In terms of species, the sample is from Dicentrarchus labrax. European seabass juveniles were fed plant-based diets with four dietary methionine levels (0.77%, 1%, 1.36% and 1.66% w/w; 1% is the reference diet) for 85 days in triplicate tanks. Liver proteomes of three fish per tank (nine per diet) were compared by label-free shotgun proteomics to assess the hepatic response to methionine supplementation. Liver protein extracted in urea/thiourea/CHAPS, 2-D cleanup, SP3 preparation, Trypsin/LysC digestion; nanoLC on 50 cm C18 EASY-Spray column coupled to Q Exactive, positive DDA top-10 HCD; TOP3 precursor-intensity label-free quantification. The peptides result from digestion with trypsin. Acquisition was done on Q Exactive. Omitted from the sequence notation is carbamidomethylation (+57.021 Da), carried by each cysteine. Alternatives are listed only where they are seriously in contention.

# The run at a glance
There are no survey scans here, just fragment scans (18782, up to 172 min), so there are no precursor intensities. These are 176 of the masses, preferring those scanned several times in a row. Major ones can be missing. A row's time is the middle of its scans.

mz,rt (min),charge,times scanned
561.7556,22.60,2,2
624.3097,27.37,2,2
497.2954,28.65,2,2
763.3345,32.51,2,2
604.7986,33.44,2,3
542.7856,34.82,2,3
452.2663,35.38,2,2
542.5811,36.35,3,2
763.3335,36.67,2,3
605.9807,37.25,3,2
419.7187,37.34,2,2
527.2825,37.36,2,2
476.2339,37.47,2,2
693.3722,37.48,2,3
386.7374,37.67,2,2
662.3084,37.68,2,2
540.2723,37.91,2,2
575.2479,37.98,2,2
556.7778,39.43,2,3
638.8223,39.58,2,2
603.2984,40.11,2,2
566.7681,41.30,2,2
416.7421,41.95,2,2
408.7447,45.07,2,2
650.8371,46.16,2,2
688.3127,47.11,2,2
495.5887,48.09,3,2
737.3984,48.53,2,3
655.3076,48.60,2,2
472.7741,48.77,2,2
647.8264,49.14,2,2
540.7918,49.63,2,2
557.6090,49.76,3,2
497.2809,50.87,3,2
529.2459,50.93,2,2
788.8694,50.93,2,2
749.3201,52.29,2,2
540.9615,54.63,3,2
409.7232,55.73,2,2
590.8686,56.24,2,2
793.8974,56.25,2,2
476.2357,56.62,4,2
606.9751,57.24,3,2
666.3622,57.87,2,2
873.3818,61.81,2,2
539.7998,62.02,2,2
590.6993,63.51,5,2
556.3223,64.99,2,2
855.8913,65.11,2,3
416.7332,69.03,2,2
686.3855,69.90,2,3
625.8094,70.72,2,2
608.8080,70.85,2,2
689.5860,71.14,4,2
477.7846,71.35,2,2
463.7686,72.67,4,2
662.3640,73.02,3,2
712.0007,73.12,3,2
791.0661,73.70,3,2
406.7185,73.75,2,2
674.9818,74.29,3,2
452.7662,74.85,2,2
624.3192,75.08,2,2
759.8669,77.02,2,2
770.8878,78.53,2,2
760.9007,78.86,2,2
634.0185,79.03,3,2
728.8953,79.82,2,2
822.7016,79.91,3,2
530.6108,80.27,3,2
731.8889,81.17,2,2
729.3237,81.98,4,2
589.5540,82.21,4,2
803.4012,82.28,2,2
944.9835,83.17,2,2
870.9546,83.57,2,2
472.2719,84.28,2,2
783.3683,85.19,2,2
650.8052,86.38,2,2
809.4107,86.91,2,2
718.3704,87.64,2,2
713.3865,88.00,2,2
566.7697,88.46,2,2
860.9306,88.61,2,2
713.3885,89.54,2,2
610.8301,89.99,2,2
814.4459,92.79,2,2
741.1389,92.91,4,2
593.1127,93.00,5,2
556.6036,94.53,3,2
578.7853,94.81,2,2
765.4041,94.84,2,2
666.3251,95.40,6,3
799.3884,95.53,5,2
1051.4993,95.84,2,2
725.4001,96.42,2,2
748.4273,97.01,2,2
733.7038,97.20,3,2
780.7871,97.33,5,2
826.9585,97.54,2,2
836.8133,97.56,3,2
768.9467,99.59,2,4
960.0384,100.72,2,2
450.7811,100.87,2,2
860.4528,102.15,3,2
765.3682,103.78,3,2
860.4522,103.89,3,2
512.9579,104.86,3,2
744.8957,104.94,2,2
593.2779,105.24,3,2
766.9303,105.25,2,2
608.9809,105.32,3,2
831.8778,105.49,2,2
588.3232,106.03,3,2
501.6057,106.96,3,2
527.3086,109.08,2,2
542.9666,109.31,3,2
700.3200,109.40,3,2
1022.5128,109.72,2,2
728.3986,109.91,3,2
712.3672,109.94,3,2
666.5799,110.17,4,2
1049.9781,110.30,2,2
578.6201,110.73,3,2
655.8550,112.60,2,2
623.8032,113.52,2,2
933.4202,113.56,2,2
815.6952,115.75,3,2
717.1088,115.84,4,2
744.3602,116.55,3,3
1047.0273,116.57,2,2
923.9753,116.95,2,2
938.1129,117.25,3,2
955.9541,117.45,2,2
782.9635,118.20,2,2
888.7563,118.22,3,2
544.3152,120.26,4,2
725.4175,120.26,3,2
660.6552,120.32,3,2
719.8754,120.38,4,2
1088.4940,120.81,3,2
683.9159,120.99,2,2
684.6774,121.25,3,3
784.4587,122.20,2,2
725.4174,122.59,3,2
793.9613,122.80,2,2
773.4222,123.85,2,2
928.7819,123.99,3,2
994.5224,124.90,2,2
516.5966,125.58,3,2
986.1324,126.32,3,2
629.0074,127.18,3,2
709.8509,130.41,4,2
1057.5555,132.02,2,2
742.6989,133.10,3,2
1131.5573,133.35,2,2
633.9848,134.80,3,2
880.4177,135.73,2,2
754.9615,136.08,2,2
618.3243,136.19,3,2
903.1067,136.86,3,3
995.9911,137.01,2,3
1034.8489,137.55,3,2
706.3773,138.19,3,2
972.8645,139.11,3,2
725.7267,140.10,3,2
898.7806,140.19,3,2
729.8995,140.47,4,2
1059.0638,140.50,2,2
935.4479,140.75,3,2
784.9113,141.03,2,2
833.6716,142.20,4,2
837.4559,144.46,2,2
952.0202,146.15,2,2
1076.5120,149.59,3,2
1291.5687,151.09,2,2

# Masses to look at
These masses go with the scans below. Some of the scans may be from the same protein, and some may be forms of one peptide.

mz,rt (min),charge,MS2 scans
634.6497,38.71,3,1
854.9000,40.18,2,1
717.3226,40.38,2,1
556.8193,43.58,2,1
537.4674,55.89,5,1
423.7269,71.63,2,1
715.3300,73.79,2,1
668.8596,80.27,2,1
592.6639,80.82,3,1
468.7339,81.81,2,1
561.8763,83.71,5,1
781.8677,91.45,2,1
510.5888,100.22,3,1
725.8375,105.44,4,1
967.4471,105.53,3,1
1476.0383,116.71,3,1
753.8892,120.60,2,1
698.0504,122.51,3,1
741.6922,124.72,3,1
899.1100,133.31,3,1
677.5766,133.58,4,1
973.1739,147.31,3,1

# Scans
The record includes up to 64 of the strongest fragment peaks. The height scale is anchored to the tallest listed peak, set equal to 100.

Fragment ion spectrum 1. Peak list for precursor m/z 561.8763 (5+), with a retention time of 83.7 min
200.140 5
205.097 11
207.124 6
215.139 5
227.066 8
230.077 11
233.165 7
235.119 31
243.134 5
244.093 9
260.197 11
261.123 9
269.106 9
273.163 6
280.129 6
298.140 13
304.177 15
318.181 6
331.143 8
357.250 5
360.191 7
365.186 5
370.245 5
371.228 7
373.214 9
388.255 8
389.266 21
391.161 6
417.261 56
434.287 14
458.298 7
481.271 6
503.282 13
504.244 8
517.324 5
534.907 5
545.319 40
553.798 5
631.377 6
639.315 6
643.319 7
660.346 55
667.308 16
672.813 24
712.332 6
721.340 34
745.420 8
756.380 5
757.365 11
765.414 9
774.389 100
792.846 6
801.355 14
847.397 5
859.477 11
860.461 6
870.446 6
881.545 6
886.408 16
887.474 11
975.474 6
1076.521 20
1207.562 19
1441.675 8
Rank 1: RFIQDNIFGICPHMTDDNKDQLK
Conf.: firm, 99%
Source protein: Protein disulfide-isomerase (pdia3, A0A8C4DMZ4)
Marked peaks:
internal FG: 205.10
internal PH-CO: 207.12
internal DN: 230.08
internal PH: 235.12
internal QD: 244.09
y2: 260.20
internal HM: 269.11
b4 2+: 273.16
b2: 304.18
internal IFG: 318.18
internal GIC: 331.14
y3-H2O: 370.25
y3-NH3: 371.23
y6 2+: 373.21
y3: 388.26
a3: 389.27
b3: 417.26
y4: 503.28
internal FIQD: 504.24
a4: 517.32
b4: 545.32
y5: 631.38
b5-NH3: 643.32
b5: 660.35
y11 2+: 672.81
y12-H2O 2+: 712.33
y12 2+: 721.34
y6: 745.42
b6-H2O: 756.38
b6-NH3: 757.37
b6: 774.39
y13-NH3 2+: 792.85
y13 2+: 801.36
a7: 859.48
b7-NH3: 870.45
y15 2+: 886.41
b7: 887.47
y8: 975.47
y9: 1076.52
y10: 1207.56
y12: 1441.68

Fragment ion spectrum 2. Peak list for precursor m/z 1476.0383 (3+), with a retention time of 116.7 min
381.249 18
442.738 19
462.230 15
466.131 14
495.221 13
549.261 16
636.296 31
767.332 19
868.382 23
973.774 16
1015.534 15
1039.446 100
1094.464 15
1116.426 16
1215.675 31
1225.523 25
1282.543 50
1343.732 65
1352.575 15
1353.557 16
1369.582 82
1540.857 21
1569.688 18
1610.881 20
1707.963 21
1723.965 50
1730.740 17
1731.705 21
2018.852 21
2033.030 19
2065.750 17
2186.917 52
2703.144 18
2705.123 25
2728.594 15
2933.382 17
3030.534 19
Rank 1: not identified

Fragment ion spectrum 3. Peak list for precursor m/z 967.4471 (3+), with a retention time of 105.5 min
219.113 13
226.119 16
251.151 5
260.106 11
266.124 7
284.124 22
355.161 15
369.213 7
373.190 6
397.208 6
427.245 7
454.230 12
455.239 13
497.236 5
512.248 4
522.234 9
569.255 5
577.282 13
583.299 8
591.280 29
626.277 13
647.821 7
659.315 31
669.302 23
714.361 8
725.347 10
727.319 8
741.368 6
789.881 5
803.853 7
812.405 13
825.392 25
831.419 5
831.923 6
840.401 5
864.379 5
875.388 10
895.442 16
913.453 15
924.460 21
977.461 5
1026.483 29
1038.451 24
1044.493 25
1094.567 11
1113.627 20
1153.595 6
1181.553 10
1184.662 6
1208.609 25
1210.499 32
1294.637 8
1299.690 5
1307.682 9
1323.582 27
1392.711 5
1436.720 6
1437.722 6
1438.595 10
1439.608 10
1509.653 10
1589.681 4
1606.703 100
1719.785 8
Rank 1: AFVHQSAATMHLPADIGDYTDFYSSR
Conf.: firm, 99%
Source protein: Fumarylacetoacetase (fah, A0A8C4GL82)
Marked peaks:
b2: 219.11
internal HL: 251.15
internal HQ: 266.12
internal PAD: 284.12
internal LPAD: 397.21
a4: 427.25
internal PADIG: 454.23
b4: 455.24
y4: 512.25
internal PADIGD: 569.26
b5: 583.30
b11 2+: 591.28
b12 2+: 647.82
y5: 659.32
b7: 741.37
y14 2+: 803.85
b8: 812.41
y7: 875.39
b9-H2O: 895.44
b9: 913.45
b10-H2O: 1026.48
y8: 1038.45
b10: 1044.49
b11: 1181.55
y10: 1210.50
b12: 1294.64
y11: 1323.58
y13: 1509.65
y14-NH3: 1589.68
y14: 1606.70
y15: 1719.79

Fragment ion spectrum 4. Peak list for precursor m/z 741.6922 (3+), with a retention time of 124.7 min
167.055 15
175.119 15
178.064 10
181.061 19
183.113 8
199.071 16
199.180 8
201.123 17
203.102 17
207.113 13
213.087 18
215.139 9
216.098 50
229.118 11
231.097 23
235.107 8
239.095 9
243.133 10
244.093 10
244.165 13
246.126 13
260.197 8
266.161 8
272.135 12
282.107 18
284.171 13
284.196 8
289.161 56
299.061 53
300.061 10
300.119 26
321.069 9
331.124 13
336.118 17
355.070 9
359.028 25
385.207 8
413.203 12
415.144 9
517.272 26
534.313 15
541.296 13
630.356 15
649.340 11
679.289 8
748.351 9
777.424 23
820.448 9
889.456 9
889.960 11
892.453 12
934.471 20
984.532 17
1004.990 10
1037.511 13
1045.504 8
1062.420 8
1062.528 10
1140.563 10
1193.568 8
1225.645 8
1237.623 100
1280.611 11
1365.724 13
Rank 1: SQDDPDSLKPFTDFIIDNR
Conf.: firm, 99%
Source protein: CCA tRNA nucleotidyltransferase 1, mitochondrial (trnt1, A0A8P4K1F3)
Marked peaks:
y1: 175.12
b2-NH3: 199.07
b2: 216.10
y2-NH3: 272.14
internal PDS-H2O: 282.11
y2: 289.16
internal PDS: 300.12
b3: 331.12
internal PDSL: 413.20
internal DPDS: 415.14
y4: 517.27
internal PDSLK: 541.30
y5: 630.36
y6: 777.42
y15 2+: 889.46
y15 2+ iso1: 889.96
y7: 892.45
y9: 1140.56
y10: 1237.62
y11: 1365.72
Probable co-eluting peptide: TEYGDLECCIEVVDSMQDAVDHIHK, charge 4, m/z 741.58; its peaks: b2 231.10, y2 284.17, y4 534.31, y5 649.34, b6 679.29, y8 934.47, y9 1062.53, y10 1193.57, y11 1280.61

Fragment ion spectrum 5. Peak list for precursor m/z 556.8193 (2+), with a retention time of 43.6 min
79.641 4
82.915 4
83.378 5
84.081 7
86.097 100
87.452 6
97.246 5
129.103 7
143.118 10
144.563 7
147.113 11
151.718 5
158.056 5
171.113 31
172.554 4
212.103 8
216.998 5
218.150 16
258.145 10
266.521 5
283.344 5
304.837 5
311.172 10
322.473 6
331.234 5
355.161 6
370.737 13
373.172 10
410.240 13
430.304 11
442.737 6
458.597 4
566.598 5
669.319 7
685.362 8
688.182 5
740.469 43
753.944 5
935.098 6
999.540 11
Rank 1: LGSDPNVVIAK
Conf.: firm, 99%
Source protein: Protein disulfide-isomerase (pdia3, A0A8C4DMZ4)
Marked peaks:
immonium K-NH3: 84.08
immonium L/I: 86.10
y1-H2O: 129.10
a2: 143.12
y1: 147.11
b2: 171.11
internal PN: 212.10
y2: 218.15
b3: 258.15
internal PNV: 311.17
y3: 331.23
b4-H2O: 355.16
y7 2+: 370.74
b4: 373.17
internal PNVV: 410.24
y4: 430.30
y7: 740.47
y10: 999.54

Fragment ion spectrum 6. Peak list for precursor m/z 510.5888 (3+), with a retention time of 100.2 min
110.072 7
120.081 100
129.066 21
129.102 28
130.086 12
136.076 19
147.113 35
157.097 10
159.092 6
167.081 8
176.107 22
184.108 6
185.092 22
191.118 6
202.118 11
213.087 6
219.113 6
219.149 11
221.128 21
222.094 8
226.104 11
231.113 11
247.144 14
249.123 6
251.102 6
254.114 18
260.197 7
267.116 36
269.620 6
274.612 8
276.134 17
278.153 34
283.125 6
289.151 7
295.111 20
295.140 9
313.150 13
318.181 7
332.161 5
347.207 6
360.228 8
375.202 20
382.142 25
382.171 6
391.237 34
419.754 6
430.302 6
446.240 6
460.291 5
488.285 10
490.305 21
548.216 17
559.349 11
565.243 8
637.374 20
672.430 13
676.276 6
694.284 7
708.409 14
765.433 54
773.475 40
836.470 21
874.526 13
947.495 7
Rank 1: MYSPSQAGAFVLMK
Conf.: firm, 99%
Source protein: Stress-70 protein, mitochondrial (hspa9, A0A8C4HGC6)
Marked peaks:
immonium F: 120.08
internal AG: 129.07
y1-H2O: 129.10
y1-NH3: 130.09
immonium Y: 136.08
y1: 147.11
internal SP-CO: 157.10
internal SP-H2O: 167.08
internal SP: 185.09
internal AF-CO: 191.12
internal AF: 219.11
internal FV-CO: 219.15
internal FV: 247.14
internal YS: 251.10
a2: 267.12
internal GAF: 276.13
y2: 278.15
b2: 295.11
internal PSQ-H2O: 295.14
internal PSQ: 313.15
internal AFV: 318.18
internal FVL: 360.23
internal GAFV: 375.20
b3: 382.14
y3: 391.24
y4: 490.31
b5-H2O: 548.22
y5: 637.37
b6-H2O: 676.28
b6: 694.28
y6: 708.41
y7: 765.43
y8: 836.47
y9-NH3: 947.50

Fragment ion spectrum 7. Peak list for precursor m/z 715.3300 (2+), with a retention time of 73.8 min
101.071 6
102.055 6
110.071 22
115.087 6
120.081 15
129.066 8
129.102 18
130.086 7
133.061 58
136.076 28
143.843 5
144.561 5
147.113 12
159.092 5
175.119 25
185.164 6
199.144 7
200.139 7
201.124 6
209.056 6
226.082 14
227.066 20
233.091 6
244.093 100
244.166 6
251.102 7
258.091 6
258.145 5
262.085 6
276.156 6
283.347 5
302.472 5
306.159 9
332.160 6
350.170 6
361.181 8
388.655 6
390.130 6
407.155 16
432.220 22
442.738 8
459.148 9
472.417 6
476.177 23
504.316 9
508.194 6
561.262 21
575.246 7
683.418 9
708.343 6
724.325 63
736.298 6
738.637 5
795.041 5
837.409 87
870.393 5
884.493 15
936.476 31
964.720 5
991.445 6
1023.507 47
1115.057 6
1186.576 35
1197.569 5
Rank 1: DQYSVIYEAGER
Conf.: firm, 99%
Source protein: Eukaryotic translation initiation factor 3 subunit B (EIF3B, A0A8C4FBR0)
Marked peaks:
immonium Q: 101.07
immonium E: 102.06
internal AG: 129.07
immonium Y: 136.08
y1: 175.12
b2-H2O: 226.08
b2-NH3: 227.07
internal YS-H2O: 233.09
b2: 244.09
internal YS: 251.10
internal YSV-H2O: 332.16
internal YSV: 350.17
y3: 361.18
b3-NH3: 390.13
b3: 407.16
y4: 432.22
b4-H2O: 476.18
y5: 561.26
b5-H2O: 575.25
y6: 724.33
y7: 837.41
y8: 936.48
y9: 1023.51
y10: 1186.58

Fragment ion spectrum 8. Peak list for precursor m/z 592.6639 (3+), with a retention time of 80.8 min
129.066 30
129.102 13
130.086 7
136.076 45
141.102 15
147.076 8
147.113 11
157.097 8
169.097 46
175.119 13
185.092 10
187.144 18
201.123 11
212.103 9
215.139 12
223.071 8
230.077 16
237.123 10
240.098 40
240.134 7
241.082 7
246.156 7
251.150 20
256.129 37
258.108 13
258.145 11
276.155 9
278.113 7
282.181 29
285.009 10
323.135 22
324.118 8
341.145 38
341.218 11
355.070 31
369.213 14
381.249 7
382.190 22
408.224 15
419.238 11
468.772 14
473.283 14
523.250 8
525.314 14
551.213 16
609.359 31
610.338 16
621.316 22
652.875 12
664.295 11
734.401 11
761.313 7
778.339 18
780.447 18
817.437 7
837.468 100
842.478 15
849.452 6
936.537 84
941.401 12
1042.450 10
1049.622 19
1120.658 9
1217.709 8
Rank 1: EQTLSPAIVGGLHNIAR
Conf.: firm, 99%
Source protein: Protein transport protein Sec31A (sec31a, A0A8C4HUC2)
Marked peaks:
internal VG-CO: 129.10
internal PA-CO: 141.10
internal VG: 157.10
internal PA: 169.10
y1: 175.12
internal SP: 185.09
internal TL-CO: 187.14
internal LS: 201.12
internal TL: 215.14
b2-H2O: 240.10
b2-NH3: 241.08
y2: 246.16
internal LH: 251.15
internal SPA: 256.13
b2: 258.11
internal PAI: 282.18
b3-H2O: 341.15
internal AIVG: 341.22
internal LSPA: 369.21
internal PAIV: 381.25
y8 2+: 419.24
y9 2+: 468.77
y4: 473.28
y10 2+: 525.31
y12 2+: 609.36
y5: 610.34
y13 2+: 652.88
y7: 780.45
y8: 837.47
y9: 936.54
y10: 1049.62
y11: 1120.66
y12: 1217.71

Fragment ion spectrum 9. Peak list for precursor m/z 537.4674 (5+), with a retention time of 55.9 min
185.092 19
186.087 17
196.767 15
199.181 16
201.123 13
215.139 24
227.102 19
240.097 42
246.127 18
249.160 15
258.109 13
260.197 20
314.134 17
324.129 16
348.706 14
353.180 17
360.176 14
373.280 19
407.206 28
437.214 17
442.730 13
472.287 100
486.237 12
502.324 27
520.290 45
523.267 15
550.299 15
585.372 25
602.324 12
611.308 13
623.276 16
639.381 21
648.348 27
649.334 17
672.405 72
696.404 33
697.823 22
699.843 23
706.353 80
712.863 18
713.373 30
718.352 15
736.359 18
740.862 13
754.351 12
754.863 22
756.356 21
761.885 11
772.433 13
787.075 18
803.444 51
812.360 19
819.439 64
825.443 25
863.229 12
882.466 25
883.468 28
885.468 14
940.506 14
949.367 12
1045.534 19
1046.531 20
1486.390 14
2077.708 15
Rank 1: GGQCLHTCSLRPTGIYGEGHELIK
Conf.: good, 90%
Source protein: Hydroxy-delta-5-steroid dehydrogenase, 3 beta- and steroid delta-isomerase (hsd3b7, A0A8C4ES60)
Marked peaks:
y2: 260.20
y6 2+: 348.71
y3: 373.28
y4: 502.32
y9 2+: 523.27
y5: 639.38
y6: 696.40
b14-H2O 2+: 754.35
y7: 825.44
y8: 882.47
y8 iso1: 883.47
y16 2+: 885.47
y9: 1045.53
y9 iso1: 1046.53

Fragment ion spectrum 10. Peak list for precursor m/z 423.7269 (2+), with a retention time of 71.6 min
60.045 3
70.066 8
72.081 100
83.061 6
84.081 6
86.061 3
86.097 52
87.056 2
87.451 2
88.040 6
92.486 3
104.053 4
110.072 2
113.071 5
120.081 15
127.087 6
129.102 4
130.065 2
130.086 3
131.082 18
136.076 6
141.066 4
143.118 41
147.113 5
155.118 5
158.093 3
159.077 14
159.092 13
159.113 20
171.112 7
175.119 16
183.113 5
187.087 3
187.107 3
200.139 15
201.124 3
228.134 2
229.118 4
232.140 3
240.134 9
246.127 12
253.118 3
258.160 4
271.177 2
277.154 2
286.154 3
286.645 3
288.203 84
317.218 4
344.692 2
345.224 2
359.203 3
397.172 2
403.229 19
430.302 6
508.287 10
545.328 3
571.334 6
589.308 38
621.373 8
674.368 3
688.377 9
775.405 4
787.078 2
Rank 1: ASVWDLR
Conf.: firm, 99%
Source protein: Protein transport protein Sec31A (sec31a, A0A8C4HUC2)
Marked peaks:
immonium S: 60.05
immonium V: 72.08
immonium L/I: 86.10
immonium D: 88.04
a2: 131.08
b2-H2O: 141.07
y1-NH3: 158.09
b2: 159.08
immonium W: 159.09
internal SV-CO: 159.11
y1: 175.12
internal SV: 187.11
internal DL-CO: 201.12
internal DL: 229.12
b3-H2O: 240.13
y2-NH3: 271.18
y4-H2O 2+: 286.15
y4-NH3 2+: 286.65
y2: 288.20
y5 2+: 344.69
y3: 403.23
y4: 589.31
y5: 688.38
y6: 775.41

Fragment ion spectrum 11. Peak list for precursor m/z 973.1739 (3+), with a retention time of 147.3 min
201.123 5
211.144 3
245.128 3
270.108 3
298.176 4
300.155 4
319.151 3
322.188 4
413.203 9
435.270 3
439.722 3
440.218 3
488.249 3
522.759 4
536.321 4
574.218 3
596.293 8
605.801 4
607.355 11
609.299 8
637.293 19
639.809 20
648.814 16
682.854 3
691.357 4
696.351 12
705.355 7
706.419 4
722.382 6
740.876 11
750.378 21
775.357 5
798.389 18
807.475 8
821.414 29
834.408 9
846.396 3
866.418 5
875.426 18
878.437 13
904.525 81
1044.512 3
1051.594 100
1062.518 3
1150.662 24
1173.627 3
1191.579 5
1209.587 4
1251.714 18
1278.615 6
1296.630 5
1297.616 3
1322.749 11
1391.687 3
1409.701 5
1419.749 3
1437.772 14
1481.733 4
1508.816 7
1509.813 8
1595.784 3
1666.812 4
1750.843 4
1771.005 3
Rank 1: unknown

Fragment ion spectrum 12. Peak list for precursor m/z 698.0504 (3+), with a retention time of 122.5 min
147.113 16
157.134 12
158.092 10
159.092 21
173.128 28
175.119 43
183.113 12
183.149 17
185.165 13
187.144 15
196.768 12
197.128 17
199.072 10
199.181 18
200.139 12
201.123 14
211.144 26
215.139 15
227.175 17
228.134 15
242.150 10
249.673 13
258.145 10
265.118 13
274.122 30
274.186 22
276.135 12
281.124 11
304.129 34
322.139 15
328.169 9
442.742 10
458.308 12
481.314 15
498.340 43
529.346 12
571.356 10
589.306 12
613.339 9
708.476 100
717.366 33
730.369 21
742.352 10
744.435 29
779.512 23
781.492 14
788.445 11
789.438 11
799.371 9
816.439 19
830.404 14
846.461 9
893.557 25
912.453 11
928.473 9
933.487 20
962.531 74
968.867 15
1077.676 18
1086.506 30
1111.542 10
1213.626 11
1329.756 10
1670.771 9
Rank 1: ICFQITHDALNAPLPILR
Conf.: firm, 99%
Source protein: Zinc finger, ZZ-type with EF hand domain 1 (zzef1, A0A8P4KKN0)
Marked peaks:
y1-NH3: 158.09
y1: 175.12
y4 2+: 249.67
b2: 274.12
y4-NH3: 481.31
y4: 498.34
y6: 708.48
y7: 779.51
y8: 893.56
y10: 1077.68
b9: 1086.51
y12: 1329.76
Probable co-eluting peptide: RGDFIQVLDNSDPNWWK, charge 3, m/z 697.34; its peaks: y1 147.11, b5 589.31, b6 717.37, y5 730.37, b7 816.44

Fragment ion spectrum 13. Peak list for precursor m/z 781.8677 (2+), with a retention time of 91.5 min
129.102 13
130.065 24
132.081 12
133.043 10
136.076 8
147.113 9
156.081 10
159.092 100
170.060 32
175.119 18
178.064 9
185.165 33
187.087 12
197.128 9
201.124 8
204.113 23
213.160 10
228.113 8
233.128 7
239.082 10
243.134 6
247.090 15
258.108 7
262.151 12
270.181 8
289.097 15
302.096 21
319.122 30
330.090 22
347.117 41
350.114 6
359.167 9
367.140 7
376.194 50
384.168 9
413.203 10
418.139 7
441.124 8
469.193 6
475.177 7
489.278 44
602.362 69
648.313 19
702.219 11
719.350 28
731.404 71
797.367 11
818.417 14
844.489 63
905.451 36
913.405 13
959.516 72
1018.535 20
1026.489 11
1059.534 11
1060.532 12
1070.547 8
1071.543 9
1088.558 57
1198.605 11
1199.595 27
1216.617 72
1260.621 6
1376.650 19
Rank 1: WCQEDLELINSR
Conf.: firm, 99%
Source protein: Mevalonate kinase (mvk, A0A8C4IFH7)
Marked peaks:
immonium C(cam): 133.04
immonium W: 159.09
y1: 175.12
internal LE: 243.13
internal QE: 258.11
y2: 262.15
internal CQ: 289.10
a2: 319.12
b2: 347.12
y3-NH3: 359.17
y3: 376.19
internal CQE: 418.14
b3: 475.18
y4: 489.28
y5: 602.36
b5-NH3: 702.22
y6: 731.40
y7: 844.49
y8: 959.52
y9-H2O: 1070.55
y9-H2O iso1: 1071.54
y9: 1088.56
y10-H2O: 1198.61
y10-NH3: 1199.60
y10: 1216.62
y11: 1376.65

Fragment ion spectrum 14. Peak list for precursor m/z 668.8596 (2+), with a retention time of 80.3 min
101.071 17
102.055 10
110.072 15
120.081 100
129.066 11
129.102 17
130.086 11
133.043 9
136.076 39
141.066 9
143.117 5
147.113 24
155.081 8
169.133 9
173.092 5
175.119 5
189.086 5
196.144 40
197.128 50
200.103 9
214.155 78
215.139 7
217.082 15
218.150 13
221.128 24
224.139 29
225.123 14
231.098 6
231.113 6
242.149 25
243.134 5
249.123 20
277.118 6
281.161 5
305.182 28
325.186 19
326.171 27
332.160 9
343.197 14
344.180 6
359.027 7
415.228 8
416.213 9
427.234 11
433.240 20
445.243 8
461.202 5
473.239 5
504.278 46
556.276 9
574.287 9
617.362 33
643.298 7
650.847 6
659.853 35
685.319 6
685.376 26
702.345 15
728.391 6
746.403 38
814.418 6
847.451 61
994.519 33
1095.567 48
Rank 1: QLTFTEIAQSAK
Conf.: firm, 99%
Source protein: 26S proteasome non-ATPase regulatory subunit 13 (psmd13, A0A8C4I254)
Marked peaks:
a1: 101.07
immonium E: 102.06
immonium F: 120.08
y1-H2O: 129.10
y1-NH3: 130.09
y1: 147.11
internal LT-H2O: 197.13
internal AQ: 200.10
a2: 214.16
internal LT: 215.14
y2: 218.15
internal TF-CO: 221.13
b2-H2O: 224.14
b2-NH3: 225.12
internal TE: 231.10
internal TF-H2O: 231.11
b2: 242.15
internal EI: 243.13
internal TF: 249.12
y3: 305.18
b3-H2O: 325.19
b3-NH3: 326.17
b3: 343.20
internal TEI: 344.18
y4-H2O: 415.23
y4-NH3: 416.21
y4: 433.24
b4-NH3: 473.24
y5: 504.28
b5-NH3: 574.29
y6: 617.36
parent-H2O 2+: 659.85
b6-H2O: 702.35
y7-H2O: 728.39
y7: 746.40
y8: 847.45
y9: 994.52
y10: 1095.57

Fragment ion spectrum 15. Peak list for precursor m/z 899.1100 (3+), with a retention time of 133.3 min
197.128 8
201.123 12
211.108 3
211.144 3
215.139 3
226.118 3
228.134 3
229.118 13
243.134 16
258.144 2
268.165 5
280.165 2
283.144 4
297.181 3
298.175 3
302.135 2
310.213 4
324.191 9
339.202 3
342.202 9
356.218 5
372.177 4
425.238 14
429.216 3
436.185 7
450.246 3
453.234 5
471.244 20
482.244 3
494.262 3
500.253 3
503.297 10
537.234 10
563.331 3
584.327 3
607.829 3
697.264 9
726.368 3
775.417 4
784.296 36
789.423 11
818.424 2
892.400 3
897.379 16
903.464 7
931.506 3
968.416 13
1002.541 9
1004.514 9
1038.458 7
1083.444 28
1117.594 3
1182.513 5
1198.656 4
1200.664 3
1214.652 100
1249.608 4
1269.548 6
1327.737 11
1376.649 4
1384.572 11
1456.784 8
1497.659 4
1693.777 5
Rank 1: INKFPSIMAPVLDSVDAISCTCEK
Conf.: firm, 99%
Source protein: Mevalonate kinase (mvk, A0A8C4IFH7)
Marked peaks:
b2-NH3: 211.11
b2: 228.13
y2-H2O: 258.14
internal APV: 268.17
internal PSI-H2O: 280.17
internal PSI: 298.18
internal DSV: 302.14
internal PVL: 310.21
b3-NH3: 339.20
internal PVLD: 425.24
internal PSIM: 429.22
y3: 436.19
internal PSIMA: 500.25
b4: 503.30
y4: 537.23
y5: 697.26
y6: 784.30
y7: 897.38
b8: 931.51
y8: 968.42
b9: 1002.54
y9: 1083.44
y10: 1182.51
b11: 1198.66
y11: 1269.55
y12: 1384.57
y13: 1497.66
y15: 1693.78
Probable co-eluting peptide: EVIELPLTNPELFQR, charge 2, m/z 899.49; its peaks: b2 229.12, b3 342.20, y3 450.25, b4 471.24, y4 563.33, b5 584.33, y6 789.42, y7 903.46, y8 1004.51, y9 1117.59, y10 1214.65, y11 1327.74, y12 1456.78

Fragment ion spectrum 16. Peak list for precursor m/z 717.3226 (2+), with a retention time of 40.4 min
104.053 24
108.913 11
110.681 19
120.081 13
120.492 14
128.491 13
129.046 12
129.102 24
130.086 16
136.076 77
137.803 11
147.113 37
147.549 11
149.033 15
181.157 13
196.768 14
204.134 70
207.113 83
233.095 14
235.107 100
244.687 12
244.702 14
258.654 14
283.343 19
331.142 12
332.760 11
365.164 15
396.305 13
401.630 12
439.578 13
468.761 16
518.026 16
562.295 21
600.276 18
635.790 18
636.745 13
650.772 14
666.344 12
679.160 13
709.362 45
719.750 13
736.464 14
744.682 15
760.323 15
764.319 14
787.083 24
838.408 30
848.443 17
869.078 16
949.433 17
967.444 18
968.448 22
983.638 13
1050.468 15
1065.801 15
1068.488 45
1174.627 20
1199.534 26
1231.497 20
Rank 1: YAMTEEFSRDGK
Conf.: firm, 99%
Source protein: Protein disulfide-isomerase (pdia3, A0A8C4DMZ4)
Marked peaks:
immonium M: 104.05
immonium F: 120.08
y1-H2O: 129.10
y1-NH3: 130.09
immonium Y: 136.08
y1: 147.11
y2: 204.13
a2: 207.11
internal MT: 233.10
b2: 235.11
y5: 562.30
y10 2+: 600.28
y11 2+: 635.79
y6: 709.36
y7: 838.41
y8-H2O: 949.43
y8: 967.44
y8 iso1: 968.45
y9: 1068.49
y10: 1199.53

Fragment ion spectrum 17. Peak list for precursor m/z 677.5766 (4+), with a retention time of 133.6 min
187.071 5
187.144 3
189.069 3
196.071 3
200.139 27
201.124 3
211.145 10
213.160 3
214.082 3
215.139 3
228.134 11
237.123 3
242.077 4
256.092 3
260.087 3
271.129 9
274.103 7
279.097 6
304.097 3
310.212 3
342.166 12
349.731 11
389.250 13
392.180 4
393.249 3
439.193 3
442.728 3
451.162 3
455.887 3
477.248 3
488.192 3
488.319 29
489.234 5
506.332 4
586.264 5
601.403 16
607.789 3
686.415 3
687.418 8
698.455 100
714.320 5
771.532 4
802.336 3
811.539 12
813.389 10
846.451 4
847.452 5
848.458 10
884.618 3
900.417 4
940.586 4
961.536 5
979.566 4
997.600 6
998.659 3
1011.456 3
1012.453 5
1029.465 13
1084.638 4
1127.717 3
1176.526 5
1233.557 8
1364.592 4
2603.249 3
Rank 1: NIFSHDVSEFGMDGSSGELPLVTIR
Conf.: good, 90%
Source protein: Protein disulfide-isomerase (pdia3, A0A8C4DMZ4)
Marked peaks:
internal GE: 187.07
internal TI-CO: 187.14
internal GM: 189.07
a2: 200.14
internal VT: 201.12
internal LP: 211.15
internal LV: 213.16
internal TI: 215.14
b2: 228.13
internal DGS-H2O: 242.08
internal SGE-H2O: 256.09
internal DGS: 260.09
internal SGE: 274.10
internal GMD: 304.10
internal PLV: 310.21
y6 2+: 349.73
y3: 389.25
internal SHDV: 439.19
internal FGMD: 451.16
y4: 488.32
y5: 601.40
y6: 698.46
b6: 714.32
y7: 811.54
b7: 813.39
b8: 900.42
y8: 940.59
y9: 997.60
b9-H2O: 1011.46
b9: 1029.47
y10: 1084.64
b10: 1176.53
b11: 1233.56
b12: 1364.59

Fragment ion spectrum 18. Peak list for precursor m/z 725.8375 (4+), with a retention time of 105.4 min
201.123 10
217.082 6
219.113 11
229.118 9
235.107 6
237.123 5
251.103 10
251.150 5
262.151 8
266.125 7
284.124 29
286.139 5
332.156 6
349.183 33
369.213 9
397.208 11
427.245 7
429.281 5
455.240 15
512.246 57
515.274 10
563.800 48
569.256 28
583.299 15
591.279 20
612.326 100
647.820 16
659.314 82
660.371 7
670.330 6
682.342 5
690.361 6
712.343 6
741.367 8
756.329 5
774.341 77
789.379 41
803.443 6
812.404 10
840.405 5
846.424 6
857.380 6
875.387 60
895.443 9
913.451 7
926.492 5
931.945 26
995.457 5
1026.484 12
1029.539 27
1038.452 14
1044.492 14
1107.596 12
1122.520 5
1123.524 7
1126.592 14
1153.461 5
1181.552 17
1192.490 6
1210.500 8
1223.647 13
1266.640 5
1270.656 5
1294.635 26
Same neutral mass as scan 3, in a different charge state and at about the same time. Shared peaks include that scan's b11 2+, b12, b12 2+, y4, y5, y7, y8 and y10.
Rank 1: AFVHQSAATMHLPADIGDYTDFYSSR
Conf.: firm, 99%
Source protein: Fumarylacetoacetase (fah, A0A8C4GL82)
Marked peaks:
internal DI-CO: 201.12
internal TD: 217.08
b2: 219.11
internal DI: 229.12
internal YS: 251.10
internal HL: 251.15
y2: 262.15
internal HQ: 266.13
internal PAD: 284.12
internal DIG: 286.14
y3-NH3: 332.16
y3: 349.18
internal LPAD: 397.21
a4: 427.25
b4: 455.24
y4: 512.25
internal PADIGD: 569.26
b5: 583.30
b11 2+: 591.28
b12 2+: 647.82
y5: 659.31
b6: 670.33
b7: 741.37
y6-H2O: 756.33
y6: 774.34
b15 2+: 789.38
b8: 812.40
y7-H2O: 857.38
y7: 875.39
b9-H2O: 895.44
b9: 913.45
b18 2+: 931.95
b10-H2O: 1026.48
y8: 1038.45
b10: 1044.49
b11: 1181.55
y10-H2O: 1192.49
y10: 1210.50
a12: 1266.64
b12: 1294.64

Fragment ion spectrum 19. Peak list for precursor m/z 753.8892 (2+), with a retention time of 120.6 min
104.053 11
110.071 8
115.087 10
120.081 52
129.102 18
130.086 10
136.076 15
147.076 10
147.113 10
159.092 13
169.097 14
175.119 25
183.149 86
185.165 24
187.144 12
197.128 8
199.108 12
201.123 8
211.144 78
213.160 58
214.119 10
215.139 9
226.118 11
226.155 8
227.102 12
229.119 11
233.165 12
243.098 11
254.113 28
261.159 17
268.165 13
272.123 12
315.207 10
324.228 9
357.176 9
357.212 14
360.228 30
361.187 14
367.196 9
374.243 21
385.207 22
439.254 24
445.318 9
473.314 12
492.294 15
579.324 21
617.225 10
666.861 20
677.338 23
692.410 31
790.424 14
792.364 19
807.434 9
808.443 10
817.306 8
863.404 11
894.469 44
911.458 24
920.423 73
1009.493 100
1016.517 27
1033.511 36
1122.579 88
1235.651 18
Rank 1: SSPLLDSDLSFGLR
Conf.: good, 90%
Source protein: Syntrophin alpha 1 (snta1, A0A8C4F4U0)
Marked peaks:
immonium F: 120.08
a2: 147.08
y1: 175.12
b3-H2O: 254.11
b3: 272.12
internal PLL: 324.23
a4: 357.21
b4-H2O: 367.20
b4: 385.21
internal PLLD: 439.25
y4: 492.29
y5: 579.32
y12 2+: 666.86
y6: 692.41
y7: 807.43
y8: 894.47
y9: 1009.49
y10: 1122.58
y11: 1235.65
Probable co-eluting peptide: VLFLLGADAGCITR, charge 2, m/z 753.41; its peaks: b2 213.16, b3 360.23, b4 473.31, y6 677.34, y7 792.36, y8 863.40, y9 920.42, y10 1033.51

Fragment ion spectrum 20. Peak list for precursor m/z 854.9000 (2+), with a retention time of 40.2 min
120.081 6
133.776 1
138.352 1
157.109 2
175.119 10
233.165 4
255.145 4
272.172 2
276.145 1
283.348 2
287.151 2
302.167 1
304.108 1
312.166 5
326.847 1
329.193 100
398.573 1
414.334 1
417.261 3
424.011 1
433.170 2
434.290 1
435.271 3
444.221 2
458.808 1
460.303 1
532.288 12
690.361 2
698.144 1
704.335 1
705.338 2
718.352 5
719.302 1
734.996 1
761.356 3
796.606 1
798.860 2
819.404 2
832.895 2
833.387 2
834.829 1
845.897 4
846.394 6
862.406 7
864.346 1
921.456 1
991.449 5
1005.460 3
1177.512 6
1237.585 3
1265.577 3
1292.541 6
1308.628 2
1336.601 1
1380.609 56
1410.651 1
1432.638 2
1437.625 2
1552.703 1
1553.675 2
Rank 1: IFRDGEETGPYDGPR
Conf.: firm, 99%
Source protein: Protein disulfide-isomerase (pdia3, A0A8C4DMZ4)
Marked peaks:
immonium F: 120.08
y1-H2O: 157.11
y1: 175.12
a2: 233.17
y2-NH3: 255.15
y2: 272.17
y3-NH3: 312.17
y3: 329.19
b3: 417.26
internal GPYD: 433.17
y4: 444.22
b4: 532.29
a6: 690.36
y6: 704.34
b6: 718.35
y7: 761.36
parent-H2O 2+: 845.90
parent-NH3 2+: 846.39
y8: 862.41
y9: 991.45
b9: 1005.46
y11: 1177.51
a11: 1237.59
b11: 1265.58
y12: 1292.54
b12: 1380.61
b13: 1437.63

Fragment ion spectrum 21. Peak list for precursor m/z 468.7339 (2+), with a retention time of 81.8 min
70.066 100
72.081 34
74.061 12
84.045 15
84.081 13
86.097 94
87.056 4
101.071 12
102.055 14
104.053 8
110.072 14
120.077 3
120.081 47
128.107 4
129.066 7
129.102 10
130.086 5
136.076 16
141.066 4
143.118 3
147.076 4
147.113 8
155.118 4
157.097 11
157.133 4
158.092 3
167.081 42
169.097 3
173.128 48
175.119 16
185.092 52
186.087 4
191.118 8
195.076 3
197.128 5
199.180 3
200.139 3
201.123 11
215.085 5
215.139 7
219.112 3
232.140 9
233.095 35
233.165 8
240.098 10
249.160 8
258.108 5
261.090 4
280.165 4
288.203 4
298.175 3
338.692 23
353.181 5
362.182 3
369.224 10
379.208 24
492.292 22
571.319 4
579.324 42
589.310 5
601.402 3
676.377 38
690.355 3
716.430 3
Rank 1: EMPSLFGR
Conf.: firm, 99%
Source protein: EH-domain containing 4 (ehd4, A0A8P4G462)
Marked peaks:
immonium P: 70.07
immonium E-H2O: 84.05
immonium L/I: 86.10
a1: 102.06
immonium M: 104.05
immonium F: 120.08
internal PS-CO: 157.10
y1-NH3: 158.09
internal PS-H2O: 167.08
internal SL-CO: 173.13
y1: 175.12
internal PS: 185.09
internal SL: 201.12
y2: 232.14
a2: 233.10
b2: 261.09
internal PSL-H2O: 280.17
internal PSL: 298.18
y6 2+: 338.69
y3-NH3: 362.18
y3: 379.21
y4: 492.29
y5: 579.32
y6: 676.38

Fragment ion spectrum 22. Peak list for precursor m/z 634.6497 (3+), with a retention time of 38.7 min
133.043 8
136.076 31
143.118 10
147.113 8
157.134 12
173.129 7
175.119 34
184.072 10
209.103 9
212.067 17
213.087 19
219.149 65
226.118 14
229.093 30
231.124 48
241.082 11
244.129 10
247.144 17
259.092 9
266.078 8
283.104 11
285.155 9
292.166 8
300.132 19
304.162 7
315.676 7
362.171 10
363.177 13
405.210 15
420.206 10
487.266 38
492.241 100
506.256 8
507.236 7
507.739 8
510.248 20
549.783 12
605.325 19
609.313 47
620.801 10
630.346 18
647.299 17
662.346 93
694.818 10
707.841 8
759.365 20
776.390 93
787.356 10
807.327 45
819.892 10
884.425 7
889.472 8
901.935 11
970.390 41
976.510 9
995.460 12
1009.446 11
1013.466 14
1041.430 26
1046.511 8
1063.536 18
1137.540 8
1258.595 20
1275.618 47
Rank 1: VFDKHPDSSLNGLSTER
Conf.: firm, 99%
Source protein: Hydroxy-delta-5-steroid dehydrogenase, 3 beta- and steroid delta-isomerase (hsd3b7, A0A8C4ES60)
Marked peaks:
y1: 175.12
internal PD: 213.09
a2: 219.15
internal DK: 244.13
b2: 247.14
internal LNG: 285.16
y2: 304.16
b3: 362.17
y3: 405.21
b7 2+: 420.21
y4: 492.24
b9 2+: 507.24
b9 2+ iso1: 507.74
y5: 605.33
b5-H2O: 609.31
b11 2+: 620.80
y6: 662.35
y7-NH3: 759.37
y7: 776.39
y15-NH3 2+: 819.89
y8: 889.47
y16 2+: 901.94
y9: 976.51
b9-H2O: 995.46
b9: 1013.47
y10-NH3: 1046.51
y10: 1063.54
y12-NH3: 1258.60
y12: 1275.62
Probable co-eluting peptide: NNAYCCPGWK, charge 2, m/z 635.26; its peaks: y1 147.11, b2 229.09, b3 300.13, y4 487.27, y5 647.30, y6 807.33, y7 970.39, y8 1041.43

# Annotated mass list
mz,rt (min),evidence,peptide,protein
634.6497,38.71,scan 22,VFDKHPDSSLNGLSTER,hsd3b7
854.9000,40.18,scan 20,IFRDGEETGPYDGPR,pdia3
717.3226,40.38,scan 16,YAMTEEFSRDGK,pdia3
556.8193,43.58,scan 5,LGSDPNVVIAK,pdia3
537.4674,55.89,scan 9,GGQCLHTCSLRPTGIYGEGHELIK,hsd3b7
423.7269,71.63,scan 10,ASVWDLR,sec31a
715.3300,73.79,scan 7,DQYSVIYEAGER,EIF3B
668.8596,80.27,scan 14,QLTFTEIAQSAK,psmd13
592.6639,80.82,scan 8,EQTLSPAIVGGLHNIAR,sec31a
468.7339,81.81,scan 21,EMPSLFGR,ehd4
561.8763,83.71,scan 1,RFIQDNIFGICPHMTDDNKDQLK,pdia3
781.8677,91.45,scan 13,WCQEDLELINSR,mvk
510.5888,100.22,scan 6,MYSPSQAGAFVLMK,hspa9
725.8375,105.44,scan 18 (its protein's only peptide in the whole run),AFVHQSAATMHLPADIGDYTDFYSSR,fah (rests on one peptide)
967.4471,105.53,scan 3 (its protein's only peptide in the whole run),AFVHQSAATMHLPADIGDYTDFYSSR,fah (rests on one peptide)
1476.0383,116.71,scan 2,unlabelled,-
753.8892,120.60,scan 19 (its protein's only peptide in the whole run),SSPLLDSDLSFGLR,snta1 (rests on one peptide)
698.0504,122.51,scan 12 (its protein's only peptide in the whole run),ICFQITHDALNAPLPILR,zzef1 (rests on one peptide)
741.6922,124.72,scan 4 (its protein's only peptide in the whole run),SQDDPDSLKPFTDFIIDNR,trnt1 (rests on one peptide)
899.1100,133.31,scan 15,INKFPSIMAPVLDSVDAISCTCEK,mvk
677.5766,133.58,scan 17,NIFSHDVSEFGMDGSSGELPLVTIR,pdia3
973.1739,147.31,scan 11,unlabelled,-

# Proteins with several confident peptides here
- Scans 1, 5, 16, 17 and 20: 5 peptides of Protein disulfide-isomerase (pdia3, A0A8C4DMZ4). These scans cover residues 102-116, 231-253, 302-326, 333-344 and 420-430 of its 508 residues.
- Scans 8 and 10: 2 peptides of Protein transport protein Sec31A (sec31a, A0A8C4HUC2). These scans cover residues 193-199 and 1338-1354 of its 1399 residues.
- Scans 9 and 22: 2 peptides of Hydroxy-delta-5-steroid dehydrogenase, 3 beta- and steroid delta-isomerase (hsd3b7, A0A8C4ES60). These scans cover residues 39-55 and 178-201 of its 366 residues.
- Scans 13 and 15: 2 peptides of Mevalonate kinase (mvk, A0A8C4IFH7). These scans cover residues 174-185 and 251-274 of its 394 residues.